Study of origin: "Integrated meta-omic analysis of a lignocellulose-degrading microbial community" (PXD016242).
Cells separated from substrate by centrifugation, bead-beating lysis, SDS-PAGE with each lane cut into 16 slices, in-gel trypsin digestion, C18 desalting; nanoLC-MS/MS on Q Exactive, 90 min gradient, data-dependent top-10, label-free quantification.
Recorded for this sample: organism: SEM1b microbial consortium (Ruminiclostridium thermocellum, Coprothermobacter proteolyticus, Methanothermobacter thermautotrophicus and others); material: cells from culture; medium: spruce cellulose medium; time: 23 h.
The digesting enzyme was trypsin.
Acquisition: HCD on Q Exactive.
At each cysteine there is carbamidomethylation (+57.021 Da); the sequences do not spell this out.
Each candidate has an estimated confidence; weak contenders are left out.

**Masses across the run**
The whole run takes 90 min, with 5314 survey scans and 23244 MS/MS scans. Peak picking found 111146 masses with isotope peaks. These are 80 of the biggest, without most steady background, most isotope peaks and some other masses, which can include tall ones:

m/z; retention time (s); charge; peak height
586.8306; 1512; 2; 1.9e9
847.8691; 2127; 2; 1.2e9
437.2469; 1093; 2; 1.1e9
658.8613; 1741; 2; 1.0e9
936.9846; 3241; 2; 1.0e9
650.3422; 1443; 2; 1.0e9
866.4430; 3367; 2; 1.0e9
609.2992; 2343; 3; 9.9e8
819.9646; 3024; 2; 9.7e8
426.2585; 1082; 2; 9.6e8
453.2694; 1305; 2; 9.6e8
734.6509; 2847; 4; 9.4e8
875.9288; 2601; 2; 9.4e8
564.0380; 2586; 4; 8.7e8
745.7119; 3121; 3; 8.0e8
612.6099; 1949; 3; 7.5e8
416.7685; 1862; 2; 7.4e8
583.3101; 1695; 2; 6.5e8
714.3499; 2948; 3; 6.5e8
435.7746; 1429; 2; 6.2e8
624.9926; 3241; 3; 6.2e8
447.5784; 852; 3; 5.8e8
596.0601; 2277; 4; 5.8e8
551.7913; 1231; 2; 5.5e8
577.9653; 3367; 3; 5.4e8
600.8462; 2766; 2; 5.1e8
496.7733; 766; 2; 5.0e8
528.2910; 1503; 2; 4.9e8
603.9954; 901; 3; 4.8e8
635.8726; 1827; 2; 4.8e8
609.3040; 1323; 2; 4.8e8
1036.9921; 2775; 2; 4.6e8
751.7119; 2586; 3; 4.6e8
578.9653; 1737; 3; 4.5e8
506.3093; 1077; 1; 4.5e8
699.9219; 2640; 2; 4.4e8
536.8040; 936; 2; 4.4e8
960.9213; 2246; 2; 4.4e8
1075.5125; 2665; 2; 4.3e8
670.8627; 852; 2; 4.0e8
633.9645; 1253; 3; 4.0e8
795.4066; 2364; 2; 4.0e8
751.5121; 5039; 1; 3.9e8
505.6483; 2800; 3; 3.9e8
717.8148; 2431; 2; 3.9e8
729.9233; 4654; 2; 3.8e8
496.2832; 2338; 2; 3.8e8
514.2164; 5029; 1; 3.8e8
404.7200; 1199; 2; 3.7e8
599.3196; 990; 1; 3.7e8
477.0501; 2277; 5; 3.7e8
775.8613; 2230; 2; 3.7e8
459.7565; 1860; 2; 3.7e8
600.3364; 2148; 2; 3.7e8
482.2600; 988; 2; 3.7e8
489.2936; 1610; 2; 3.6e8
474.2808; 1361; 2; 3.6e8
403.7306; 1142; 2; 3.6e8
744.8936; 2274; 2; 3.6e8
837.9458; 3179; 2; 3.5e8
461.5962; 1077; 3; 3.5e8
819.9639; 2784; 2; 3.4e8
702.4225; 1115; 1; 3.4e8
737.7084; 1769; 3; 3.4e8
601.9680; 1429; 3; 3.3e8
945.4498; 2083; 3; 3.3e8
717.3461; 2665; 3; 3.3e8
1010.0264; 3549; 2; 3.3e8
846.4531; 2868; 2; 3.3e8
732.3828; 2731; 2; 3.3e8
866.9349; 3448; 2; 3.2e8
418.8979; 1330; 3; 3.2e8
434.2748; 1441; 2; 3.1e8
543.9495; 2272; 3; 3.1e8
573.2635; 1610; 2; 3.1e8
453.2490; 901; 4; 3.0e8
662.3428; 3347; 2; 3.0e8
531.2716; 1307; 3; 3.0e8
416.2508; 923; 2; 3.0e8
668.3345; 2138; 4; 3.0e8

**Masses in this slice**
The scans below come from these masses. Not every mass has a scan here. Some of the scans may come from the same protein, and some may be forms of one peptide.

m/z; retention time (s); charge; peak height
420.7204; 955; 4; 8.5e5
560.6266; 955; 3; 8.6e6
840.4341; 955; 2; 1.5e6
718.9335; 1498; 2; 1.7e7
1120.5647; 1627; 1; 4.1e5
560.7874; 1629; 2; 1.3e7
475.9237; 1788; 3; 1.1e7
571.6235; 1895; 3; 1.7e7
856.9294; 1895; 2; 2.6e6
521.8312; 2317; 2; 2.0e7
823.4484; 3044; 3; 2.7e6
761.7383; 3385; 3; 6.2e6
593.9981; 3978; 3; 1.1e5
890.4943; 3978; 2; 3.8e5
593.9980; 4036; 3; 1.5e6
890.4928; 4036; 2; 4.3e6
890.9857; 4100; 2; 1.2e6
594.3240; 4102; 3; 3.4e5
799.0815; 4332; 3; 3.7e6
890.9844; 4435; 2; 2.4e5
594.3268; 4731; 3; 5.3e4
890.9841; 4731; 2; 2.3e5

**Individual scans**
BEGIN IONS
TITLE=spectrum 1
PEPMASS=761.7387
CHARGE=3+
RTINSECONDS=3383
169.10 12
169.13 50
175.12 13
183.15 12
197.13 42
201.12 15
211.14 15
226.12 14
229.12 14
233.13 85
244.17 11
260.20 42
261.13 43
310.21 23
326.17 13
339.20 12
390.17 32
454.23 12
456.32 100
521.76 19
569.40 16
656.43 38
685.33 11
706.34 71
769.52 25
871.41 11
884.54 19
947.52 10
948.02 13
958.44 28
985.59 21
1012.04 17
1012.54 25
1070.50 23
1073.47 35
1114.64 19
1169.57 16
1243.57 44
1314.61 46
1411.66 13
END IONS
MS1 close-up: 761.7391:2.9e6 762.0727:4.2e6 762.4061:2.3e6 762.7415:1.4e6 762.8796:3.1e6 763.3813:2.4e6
Fragment ions: none made
Peptide: no confident match

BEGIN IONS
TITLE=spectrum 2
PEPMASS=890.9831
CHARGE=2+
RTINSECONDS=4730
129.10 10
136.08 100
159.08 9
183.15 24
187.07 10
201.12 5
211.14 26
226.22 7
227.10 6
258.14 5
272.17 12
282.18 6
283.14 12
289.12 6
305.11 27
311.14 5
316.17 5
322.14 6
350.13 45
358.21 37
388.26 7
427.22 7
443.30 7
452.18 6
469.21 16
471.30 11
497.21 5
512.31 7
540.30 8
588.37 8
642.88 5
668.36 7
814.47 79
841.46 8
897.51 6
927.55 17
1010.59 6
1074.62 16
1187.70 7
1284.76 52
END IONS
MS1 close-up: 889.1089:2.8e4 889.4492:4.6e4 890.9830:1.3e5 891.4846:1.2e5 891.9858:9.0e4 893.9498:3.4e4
Fragment ions: y3 (388.26) | y5 (588.37) | y7 (814.47) | y8 (927.55) | y9 (1074.62) | y10 (1187.70) | y11 (1284.76) | y11²⁺ (642.88) | b2 (187.07) | b3 (350.13) | b4 (497.21) | y1-H2O (129.10) | y2-NH3 (258.14) | a2 (159.08) | a3 (322.14) | a4 (469.21) | int. PL-CO (183.15) | int. SL (201.12) | int. PL (211.14) | int. PE (227.10) | int. YF-CO (283.14) | int. YF (311.14) | int. FPL (358.21) | int. IPES (427.22) | int. PLFI (471.30) | int. PESLL (540.30) | int. PESLLQ (668.36) | imm. Y (136.08)
Peptide: N[+0.9840]AYFPLFIPESLLQK - 0.98

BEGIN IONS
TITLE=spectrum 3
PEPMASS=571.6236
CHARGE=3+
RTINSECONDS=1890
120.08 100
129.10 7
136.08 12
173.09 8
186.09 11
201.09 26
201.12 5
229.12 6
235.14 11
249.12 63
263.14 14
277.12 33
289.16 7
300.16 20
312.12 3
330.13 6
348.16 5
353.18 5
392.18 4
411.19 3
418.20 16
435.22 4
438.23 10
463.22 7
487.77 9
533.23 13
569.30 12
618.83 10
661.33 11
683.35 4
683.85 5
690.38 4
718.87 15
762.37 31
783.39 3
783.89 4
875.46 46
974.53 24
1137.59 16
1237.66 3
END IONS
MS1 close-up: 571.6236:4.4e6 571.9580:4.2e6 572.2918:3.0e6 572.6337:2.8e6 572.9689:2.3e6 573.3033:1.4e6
Fragment ions: y3 (289.16) | y4 (418.20) | y5 (533.23) | y6 (661.33) | y7 (762.37) | y8 (875.46) | y8²⁺ (438.23) | y9 (974.53) | y9²⁺ (487.77) | y10 (1137.59) | y10²⁺ (569.30) | y11²⁺ (618.83) | y12²⁺ (683.35) | y13²⁺ (718.87) | y14²⁺ (783.39) | b2 (277.12) | b3 (348.16) | a2 (249.12) | int. EA-CO (173.09) | int. EA (201.09) | int. EV-CO (201.12) | int. EV (229.12) | int. VY-CO (235.14) | int. VY (263.14) | int. AEV (300.16) | int. EAE-H2O (312.12) | int. EAE (330.13) | int. EVY (392.18) | int. AEVY (463.22) | imm. F (120.08) | imm. Y (136.08) | y12²⁺ isotope (683.85) | y14²⁺ isotope (783.89)
Peptide: FEAEVYVLTKDEGGR - 0.75

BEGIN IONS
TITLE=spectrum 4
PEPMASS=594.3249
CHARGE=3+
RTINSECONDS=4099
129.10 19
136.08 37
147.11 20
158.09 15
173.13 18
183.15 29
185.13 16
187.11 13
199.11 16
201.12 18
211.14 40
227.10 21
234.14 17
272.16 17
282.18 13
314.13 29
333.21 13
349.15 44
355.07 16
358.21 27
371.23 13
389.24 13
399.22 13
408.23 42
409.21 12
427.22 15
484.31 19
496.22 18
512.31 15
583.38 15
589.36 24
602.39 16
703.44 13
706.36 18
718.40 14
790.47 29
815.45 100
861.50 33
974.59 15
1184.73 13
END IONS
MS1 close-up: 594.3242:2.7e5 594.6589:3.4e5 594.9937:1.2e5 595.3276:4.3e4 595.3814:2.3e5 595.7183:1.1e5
Fragment ions: y1 (147.11) | y3 (389.24) | y5 (589.36) | y6 (718.40) | y7 (815.45) | y7²⁺ (408.23) | b3 (349.15) | b4 (496.22) | b6 (706.36) | y1-H2O (129.10) | y3-H2O (371.23) | y4-H2O (484.31) | y7-H2O²⁺ (399.22) | a2 (158.09) | int. SL-CO (173.13) | int. PL-CO (183.15) | int. PE-CO (199.11) | int. SL (201.12) | int. PL (211.14) | int. PE (227.10) | int. PES (314.13) | int. FPL (358.21) | int. IPES (427.22) | imm. Y (136.08)
Peptide: NAYFPLFIPESLLQ[+0.9840]K - 0.98

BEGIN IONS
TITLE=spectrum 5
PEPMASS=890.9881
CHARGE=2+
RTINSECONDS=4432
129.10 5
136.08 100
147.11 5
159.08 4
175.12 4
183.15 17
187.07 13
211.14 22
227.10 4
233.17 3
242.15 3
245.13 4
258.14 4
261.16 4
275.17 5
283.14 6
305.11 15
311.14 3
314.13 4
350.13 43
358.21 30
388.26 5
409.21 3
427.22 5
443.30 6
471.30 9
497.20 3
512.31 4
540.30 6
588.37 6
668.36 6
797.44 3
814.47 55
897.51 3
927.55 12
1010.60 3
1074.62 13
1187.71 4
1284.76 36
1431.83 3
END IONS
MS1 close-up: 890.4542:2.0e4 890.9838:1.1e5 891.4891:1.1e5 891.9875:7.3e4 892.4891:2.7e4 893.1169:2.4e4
The same precursor as scan 2, but 5 min earlier. Recurring here: scan 2's b4, y3, y5, y7, y8, y9, y10 and y11.
Fragment ions: y1 (147.11) | y2 (275.17) | y3 (388.26) | y5 (588.37) | y7 (814.47) | y8 (927.55) | y9 (1074.62) | y10 (1187.71) | y11 (1284.76) | y12 (1431.83) | b2 (187.07) | b3 (350.13) | b4 (497.20) | y1-H2O (129.10) | y2-NH3 (258.14) | y7-NH3 (797.44) | a2 (159.08) | int. PL-CO (183.15) | int. PL (211.14) | int. PE (227.10) | int. LF-CO (233.17) | int. LQ (242.15) | int. FP (245.13) | int. LF (261.16) | int. YF-CO (283.14) | int. YF (311.14) | int. PES (314.13) | int. FPL (358.21) | int. IPES (427.22) | int. PLFI (471.30) | int. PESLL (540.30) | int. PESLLQ (668.36) | imm. Y (136.08)
Peptide: N[+0.9840]AYFPLFIPESLLQK - 0.98

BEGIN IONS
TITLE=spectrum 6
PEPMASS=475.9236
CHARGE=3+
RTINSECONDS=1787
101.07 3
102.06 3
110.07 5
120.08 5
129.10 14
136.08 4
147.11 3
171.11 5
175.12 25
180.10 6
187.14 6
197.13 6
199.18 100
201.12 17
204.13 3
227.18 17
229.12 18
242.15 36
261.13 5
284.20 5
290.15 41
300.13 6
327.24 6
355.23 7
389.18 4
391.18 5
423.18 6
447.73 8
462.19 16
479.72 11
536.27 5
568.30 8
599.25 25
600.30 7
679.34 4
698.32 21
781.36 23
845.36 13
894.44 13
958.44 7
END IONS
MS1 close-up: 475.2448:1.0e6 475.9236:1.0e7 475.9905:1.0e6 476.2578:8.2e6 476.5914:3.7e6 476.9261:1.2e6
Fragment ions: none made
Peptide: no confident match

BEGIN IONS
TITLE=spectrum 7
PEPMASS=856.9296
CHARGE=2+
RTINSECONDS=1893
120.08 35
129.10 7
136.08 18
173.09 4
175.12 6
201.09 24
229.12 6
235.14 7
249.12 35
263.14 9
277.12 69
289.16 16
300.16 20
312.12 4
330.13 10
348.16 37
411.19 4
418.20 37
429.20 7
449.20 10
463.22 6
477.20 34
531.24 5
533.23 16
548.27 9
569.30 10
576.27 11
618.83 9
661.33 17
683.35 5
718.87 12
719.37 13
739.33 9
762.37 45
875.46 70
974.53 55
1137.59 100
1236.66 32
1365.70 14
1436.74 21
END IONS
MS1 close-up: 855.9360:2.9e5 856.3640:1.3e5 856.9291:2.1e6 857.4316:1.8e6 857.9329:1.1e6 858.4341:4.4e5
Fragment ions: y1 (175.12) | y3 (289.16) | y4 (418.20) | y5 (533.23) | y6 (661.33) | y7 (762.37) | y8 (875.46) | y9 (974.53) | y10 (1137.59) | y10²⁺ (569.30) | y11 (1236.66) | y11²⁺ (618.83) | y12 (1365.70) | y12²⁺ (683.35) | y13 (1436.74) | y13²⁺ (718.87) | b2 (277.12) | b3 (348.16) | b4 (477.20) | b5 (576.27) | b6 (739.33) | a2 (249.12) | a4 (449.20) | a5 (548.27) | int. EA-CO (173.09) | int. EA (201.09) | int. EV (229.12) | int. VY-CO (235.14) | int. VY (263.14) | int. AEV (300.16) | int. EAE-H2O (312.12) | int. EAE (330.13) | int. EAEV (429.20) | int. AEVY (463.22) | imm. F (120.08) | imm. Y (136.08) | y13²⁺ isotope (719.37)
Peptide: FEAEVYVLTKDEGGR - 0.75

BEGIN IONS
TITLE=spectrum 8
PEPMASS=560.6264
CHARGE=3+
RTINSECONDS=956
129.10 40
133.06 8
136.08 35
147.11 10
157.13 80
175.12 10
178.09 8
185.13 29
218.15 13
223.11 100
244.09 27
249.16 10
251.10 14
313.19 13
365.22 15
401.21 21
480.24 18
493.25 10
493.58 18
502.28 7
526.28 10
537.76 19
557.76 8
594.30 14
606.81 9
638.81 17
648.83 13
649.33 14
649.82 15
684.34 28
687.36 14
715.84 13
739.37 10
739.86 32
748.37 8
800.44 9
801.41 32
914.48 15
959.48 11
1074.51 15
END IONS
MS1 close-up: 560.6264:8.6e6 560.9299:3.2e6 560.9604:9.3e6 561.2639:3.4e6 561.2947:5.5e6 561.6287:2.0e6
Fragment ions: y1 (147.11) | y2 (218.15) | y3 (365.22) | y4 (502.28) | y6 (687.36) | y7 (800.44) | y8 (914.48) | y9²⁺ (526.28) | y12²⁺ (648.83) | y13²⁺ (684.34) | y14²⁺ (748.37) | b2 (185.13) | b3 (313.19) | y1-H2O (129.10) | y14-H2O²⁺ (739.37) | y14-NH3²⁺ (739.86) | b13-H2O²⁺ (649.33) | b13-NH3²⁺ (649.82) | a2 (157.13)
Peptide: ALQAGTSHNLGQHFAK - 0.99

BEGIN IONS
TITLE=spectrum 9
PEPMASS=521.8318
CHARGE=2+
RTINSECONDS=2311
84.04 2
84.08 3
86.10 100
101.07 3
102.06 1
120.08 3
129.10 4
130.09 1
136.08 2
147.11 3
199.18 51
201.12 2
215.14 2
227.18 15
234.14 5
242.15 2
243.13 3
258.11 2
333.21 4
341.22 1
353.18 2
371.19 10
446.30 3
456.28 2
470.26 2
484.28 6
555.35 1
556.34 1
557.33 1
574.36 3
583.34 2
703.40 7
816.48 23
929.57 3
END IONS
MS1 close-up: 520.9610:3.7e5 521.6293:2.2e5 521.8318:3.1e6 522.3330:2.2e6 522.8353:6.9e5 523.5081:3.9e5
Fragment ions: y1 (147.11) | y2 (234.14) | y5 (574.36) | y6 (703.40) | y7 (816.48) | y8 (929.57) | b2 (227.18) | y1-H2O (129.10) | y1-NH3 (130.09) | y4-NH3²⁺ (201.12) | y5-H2O (556.34) | y5-NH3 (557.33) | y8-H2O²⁺ (456.28) | a2 (199.18) | imm. L/I (86.10) | imm. E (102.06)
Peptide: LLLERALSK - 0.75

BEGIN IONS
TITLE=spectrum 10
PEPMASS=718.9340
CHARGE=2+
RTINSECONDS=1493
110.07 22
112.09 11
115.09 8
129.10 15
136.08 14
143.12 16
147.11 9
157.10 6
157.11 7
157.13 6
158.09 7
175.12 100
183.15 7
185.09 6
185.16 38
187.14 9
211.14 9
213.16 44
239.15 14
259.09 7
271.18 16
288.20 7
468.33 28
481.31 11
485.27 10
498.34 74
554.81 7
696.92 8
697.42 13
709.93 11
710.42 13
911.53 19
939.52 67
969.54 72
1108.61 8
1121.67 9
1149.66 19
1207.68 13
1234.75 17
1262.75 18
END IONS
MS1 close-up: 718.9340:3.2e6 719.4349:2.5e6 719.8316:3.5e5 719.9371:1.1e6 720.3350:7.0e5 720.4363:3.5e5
Fragment ions: y1 (175.12) | y2 (288.20) | y4 (498.34) | y9 (969.54) | y9²⁺ (485.27) | b2 (213.16) | b4 (468.33) | b9 (939.52) | b11 (1149.66) | b12 (1262.75) | y1-H2O (157.11) | y1-NH3 (158.09) | y2-NH3 (271.18) | y4-NH3 (481.31) | y10-NH3 (1108.61) | y10-NH3²⁺ (554.81) | y11-NH3 (1207.68) | a2 (185.16) | a9 (911.53) | a11 (1121.67) | a12 (1234.75) | precursor-H2O²⁺ (709.93) | precursor-NH3²⁺ (710.42) | int. PS-CO (157.10) | int. PL-CO (183.15) | int. PS (185.09) | int. PL (211.14) | imm. R-NH3 (112.09)
Peptide: IVVRPSGTEPLLR - 0.40

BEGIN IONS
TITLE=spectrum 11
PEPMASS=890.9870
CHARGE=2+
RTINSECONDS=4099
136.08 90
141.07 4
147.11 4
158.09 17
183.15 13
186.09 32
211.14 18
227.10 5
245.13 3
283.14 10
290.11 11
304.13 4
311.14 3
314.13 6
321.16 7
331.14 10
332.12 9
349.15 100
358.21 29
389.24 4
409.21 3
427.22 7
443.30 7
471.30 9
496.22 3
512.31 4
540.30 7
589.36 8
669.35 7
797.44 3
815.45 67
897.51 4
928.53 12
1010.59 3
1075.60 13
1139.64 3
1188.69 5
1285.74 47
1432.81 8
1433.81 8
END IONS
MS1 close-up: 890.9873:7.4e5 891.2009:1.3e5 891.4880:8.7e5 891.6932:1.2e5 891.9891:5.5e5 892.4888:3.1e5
Same neutral mass as scan 4, in a different charge state and at about the same time. Shared peaks include scan 4's b3, b4, y1, y3, y5 and y7.
Fragment ions: y1 (147.11) | y3 (389.24) | y5 (589.36) | y7 (815.45) | y8 (928.53) | y9 (1075.60) | y10 (1188.69) | y11 (1285.74) | y12 (1432.81) | b2 (186.09) | b3 (349.15) | b4 (496.22) | y7-H2O (797.44) | b3-H2O (331.14) | b3-NH3 (332.12) | a2 (158.09) | a3 (321.16) | int. PL-CO (183.15) | int. PL (211.14) | int. PE (227.10) | int. FP (245.13) | int. YF-CO (283.14) | int. YF (311.14) | int. PES (314.13) | int. FPL (358.21) | int. IPES (427.22) | int. PLFI (471.30) | int. PESLL (540.30) | int. PESLLQ[+0.9840] (669.35) | imm. Y (136.08) | y12 isotope (1433.81)
Peptide: NAYFPLFIPESLLQ[+0.9840]K - 0.98

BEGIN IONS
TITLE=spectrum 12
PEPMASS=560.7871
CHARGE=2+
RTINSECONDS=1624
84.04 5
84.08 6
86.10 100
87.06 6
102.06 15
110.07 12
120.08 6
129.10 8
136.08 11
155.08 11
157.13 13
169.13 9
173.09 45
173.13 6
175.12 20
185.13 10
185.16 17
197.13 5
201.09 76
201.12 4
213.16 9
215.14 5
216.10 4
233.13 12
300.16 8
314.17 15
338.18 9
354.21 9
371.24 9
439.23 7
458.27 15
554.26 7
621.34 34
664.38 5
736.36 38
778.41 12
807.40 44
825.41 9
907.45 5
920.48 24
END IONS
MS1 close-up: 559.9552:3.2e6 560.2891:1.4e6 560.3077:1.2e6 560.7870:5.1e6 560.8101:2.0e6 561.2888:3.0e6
Fragment ions: y1 (175.12) | y3 (371.24) | y4 (458.27) | y5 (621.34) | y6 (736.36) | y7 (807.40) | y8 (920.48) | b2 (201.09) | b3 (314.17) | y3-NH3 (354.21) | a2 (173.09) | int. LA-CO (157.13) | int. PV-CO (169.13) | int. LA (185.13) | int. PV (197.13) | int. LAD (300.16) | imm. E-H2O (84.04) | imm. L/I (86.10) | imm. E (102.06) | imm. Y (136.08)
Peptide: AELADYSPVR - 0.99

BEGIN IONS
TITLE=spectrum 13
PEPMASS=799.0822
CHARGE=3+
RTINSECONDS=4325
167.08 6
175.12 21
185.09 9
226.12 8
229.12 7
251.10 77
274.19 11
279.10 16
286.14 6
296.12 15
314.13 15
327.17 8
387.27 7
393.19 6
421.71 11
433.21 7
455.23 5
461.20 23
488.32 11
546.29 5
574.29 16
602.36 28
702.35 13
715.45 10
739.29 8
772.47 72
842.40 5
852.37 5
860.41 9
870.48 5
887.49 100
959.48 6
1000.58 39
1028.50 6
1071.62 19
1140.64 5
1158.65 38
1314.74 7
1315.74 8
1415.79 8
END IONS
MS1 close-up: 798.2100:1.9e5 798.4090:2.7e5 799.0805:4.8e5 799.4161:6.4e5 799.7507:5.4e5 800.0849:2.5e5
Fragment ions: y1 (175.12) | y2 (274.19) | y3 (387.27) | y4 (488.32) | y5 (602.36) | y6 (715.45) | y7 (772.47) | y8 (887.49) | y9 (1000.58) | y10 (1071.62) | y11 (1158.65) | y13 (1314.74) | y14 (1415.79) | b2 (279.10) | b6 (739.29) | b7 (852.37) | y11-H2O (1140.64) | a2 (251.10) | int. PS-H2O (167.08) | int. PS (185.09) | int. ID (229.12) | int. IDG (286.14) | int. PSE-H2O (296.12) | int. PSE (314.13) | int. PSEF (461.20) | int. PSEFI (574.29) | int. PSEFIQ (702.35) | y13 isotope (1315.74)
Peptide: DYPSEFIQTGVSAIDGLNTLVR - 0.75

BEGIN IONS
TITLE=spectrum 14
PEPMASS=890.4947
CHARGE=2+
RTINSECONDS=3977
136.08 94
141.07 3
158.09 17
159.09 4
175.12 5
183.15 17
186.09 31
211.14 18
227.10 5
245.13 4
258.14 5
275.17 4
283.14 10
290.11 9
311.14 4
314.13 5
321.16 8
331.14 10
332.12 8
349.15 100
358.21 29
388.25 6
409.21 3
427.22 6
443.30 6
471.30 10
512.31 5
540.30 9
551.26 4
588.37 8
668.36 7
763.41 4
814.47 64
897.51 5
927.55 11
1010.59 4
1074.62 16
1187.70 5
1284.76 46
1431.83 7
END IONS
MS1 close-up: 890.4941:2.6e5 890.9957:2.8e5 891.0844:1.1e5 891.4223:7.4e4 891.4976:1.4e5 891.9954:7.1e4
Against scan 2, the neutral mass is about 0.98 Da lighter. Recurring here: that scan's y3, y5, y7, y8, y9, y10 and y11. Shifted by that mass: that scan's b3 to 349.15.
Fragment ions: y2 (275.17) | y3 (388.25) | y5 (588.37) | y7 (814.47) | y8 (927.55) | y9 (1074.62) | y10 (1187.70) | y11 (1284.76) | y12 (1431.83) | b2 (186.09) | b3 (349.15) | y2-NH3 (258.14) | b3-H2O (331.14) | b3-NH3 (332.12) | a2 (158.09) | a3 (321.16) | int. PL-CO (183.15) | int. PL (211.14) | int. PE (227.10) | int. FP (245.13) | int. YF-CO (283.14) | int. YF (311.14) | int. PES (314.13) | int. FPL (358.21) | int. IPES (427.22) | int. PLFI (471.30) | int. PESLL (540.30) | int. PESLLQ (668.36) | imm. Y (136.08)
Peptide: NAYFPLFIPESLLQK - 0.99

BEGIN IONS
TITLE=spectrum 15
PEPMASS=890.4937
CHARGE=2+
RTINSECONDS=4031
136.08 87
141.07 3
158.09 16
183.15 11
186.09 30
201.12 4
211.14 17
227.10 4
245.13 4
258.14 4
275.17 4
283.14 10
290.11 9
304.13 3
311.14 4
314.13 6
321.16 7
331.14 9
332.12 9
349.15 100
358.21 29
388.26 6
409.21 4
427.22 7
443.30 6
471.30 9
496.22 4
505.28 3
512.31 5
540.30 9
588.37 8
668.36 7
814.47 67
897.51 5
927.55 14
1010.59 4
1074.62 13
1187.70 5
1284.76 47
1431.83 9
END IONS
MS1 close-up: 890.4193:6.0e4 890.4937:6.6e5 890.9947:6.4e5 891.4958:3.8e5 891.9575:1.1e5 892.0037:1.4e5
Same precursor as scan 14. Shared peaks include scan 14's y3, y5, y7, y8, y9, y10, y11 and y12.
Fragment ions: y2 (275.17) | y3 (388.26) | y5 (588.37) | y7 (814.47) | y8 (927.55) | y9 (1074.62) | y10 (1187.70) | y11 (1284.76) | y12 (1431.83) | b2 (186.09) | b3 (349.15) | b4 (496.22) | y2-NH3 (258.14) | b3-H2O (331.14) | b3-NH3 (332.12) | a2 (158.09) | a3 (321.16) | int. PL-CO (183.15) | int. SL (201.12) | int. PL (211.14) | int. PE (227.10) | int. FP (245.13) | int. YF-CO (283.14) | int. YF (311.14) | int. PES (314.13) | int. FPL (358.21) | int. IPES (427.22) | int. PLFI (471.30) | int. FPLF (505.28) | int. PESLL (540.30) | int. PESLLQ (668.36) | imm. Y (136.08)
Peptide: NAYFPLFIPESLLQK - 0.99

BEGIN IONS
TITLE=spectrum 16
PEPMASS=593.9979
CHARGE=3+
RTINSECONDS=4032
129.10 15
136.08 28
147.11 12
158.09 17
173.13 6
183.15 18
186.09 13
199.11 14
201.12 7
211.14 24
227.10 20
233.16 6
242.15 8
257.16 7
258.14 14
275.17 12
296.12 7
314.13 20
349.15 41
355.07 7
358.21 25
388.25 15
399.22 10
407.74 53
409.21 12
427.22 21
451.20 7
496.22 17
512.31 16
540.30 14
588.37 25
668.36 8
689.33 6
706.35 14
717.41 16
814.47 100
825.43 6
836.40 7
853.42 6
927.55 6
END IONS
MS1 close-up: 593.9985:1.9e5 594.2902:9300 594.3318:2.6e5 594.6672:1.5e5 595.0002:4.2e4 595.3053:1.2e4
Same neutral mass as scan 15, at another charge and at about the same time. The peaks in common include scan 15's b2, b3, b4, y2, y3, y5, y7 and y8.
Fragment ions: y1 (147.11) | y2 (275.17) | y3 (388.25) | y5 (588.37) | y6 (717.41) | y7 (814.47) | y7²⁺ (407.74) | y8 (927.55) | b2 (186.09) | b3 (349.15) | b4 (496.22) | b6 (706.35) | b7 (853.42) | y1-H2O (129.10) | y2-H2O (257.16) | y2-NH3 (258.14) | y7-NH3²⁺ (399.22) | b6-NH3 (689.33) | b7-NH3 (836.40) | a2 (158.09) | a7 (825.43) | int. SL-CO (173.13) | int. PL-CO (183.15) | int. PE-CO (199.11) | int. SL (201.12) | int. PL (211.14) | int. PE (227.10) | int. LQ (242.15) | int. PES-H2O (296.12) | int. PES (314.13) | int. FPL (358.21) | int. IPES (427.22) | int. PESLL (540.30) | int. PESLLQ (668.36) | imm. Y (136.08)
Peptide: NAYFPLFIPESLLQK - 0.99

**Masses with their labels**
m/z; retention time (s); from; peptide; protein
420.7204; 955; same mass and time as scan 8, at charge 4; ALQAGTSHNLGQHFAK; proS
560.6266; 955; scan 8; ALQAGTSHNLGQHFAK; proS
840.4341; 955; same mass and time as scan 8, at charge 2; ALQAGTSHNLGQHFAK; proS
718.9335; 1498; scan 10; IVVRPSGTEPLLR (only a guess); -
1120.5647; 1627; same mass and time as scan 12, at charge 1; AELADYSPVR; proS
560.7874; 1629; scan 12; AELADYSPVR; proS
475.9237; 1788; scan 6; unknown; -
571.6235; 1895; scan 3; FEAEVYVLTKDEGGR (uncertain); -
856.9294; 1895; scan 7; FEAEVYVLTKDEGGR (uncertain); -
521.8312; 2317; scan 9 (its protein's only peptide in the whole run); LLLERALSK (uncertain); Phosphoenolpyruvate synthase (I4BYI5), if the peptide is right (rests on one peptide)
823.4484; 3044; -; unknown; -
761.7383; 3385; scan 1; unknown; -
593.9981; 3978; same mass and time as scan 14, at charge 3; NAYFPLFIPESLLQK; proS
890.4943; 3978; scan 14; NAYFPLFIPESLLQK; proS
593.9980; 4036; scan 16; NAYFPLFIPESLLQK; proS
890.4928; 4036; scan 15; NAYFPLFIPESLLQK; proS
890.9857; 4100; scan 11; NAYFPLFIPESLLQ[+0.9840]K; proS
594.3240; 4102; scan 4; NAYFPLFIPESLLQ[+0.9840]K; proS
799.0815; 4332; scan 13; DYPSEFIQTGVSAIDGLNTLVR (uncertain); -
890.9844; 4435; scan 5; N[+0.9840]AYFPLFIPESLLQK; proS
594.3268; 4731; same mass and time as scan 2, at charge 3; N[+0.9840]AYFPLFIPESLLQK; proS
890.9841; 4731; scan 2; N[+0.9840]AYFPLFIPESLLQK; proS

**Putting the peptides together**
- Scans 2, 4, 5, 8, 11, 12, 14, 15 and 16: 3 peptides of Proline--tRNA ligase (proS, F4LU79, Tepidanaerobacter acetatoxydans). These scans cover residues 27-36, 67-81 and 225-240 of its 478 residues.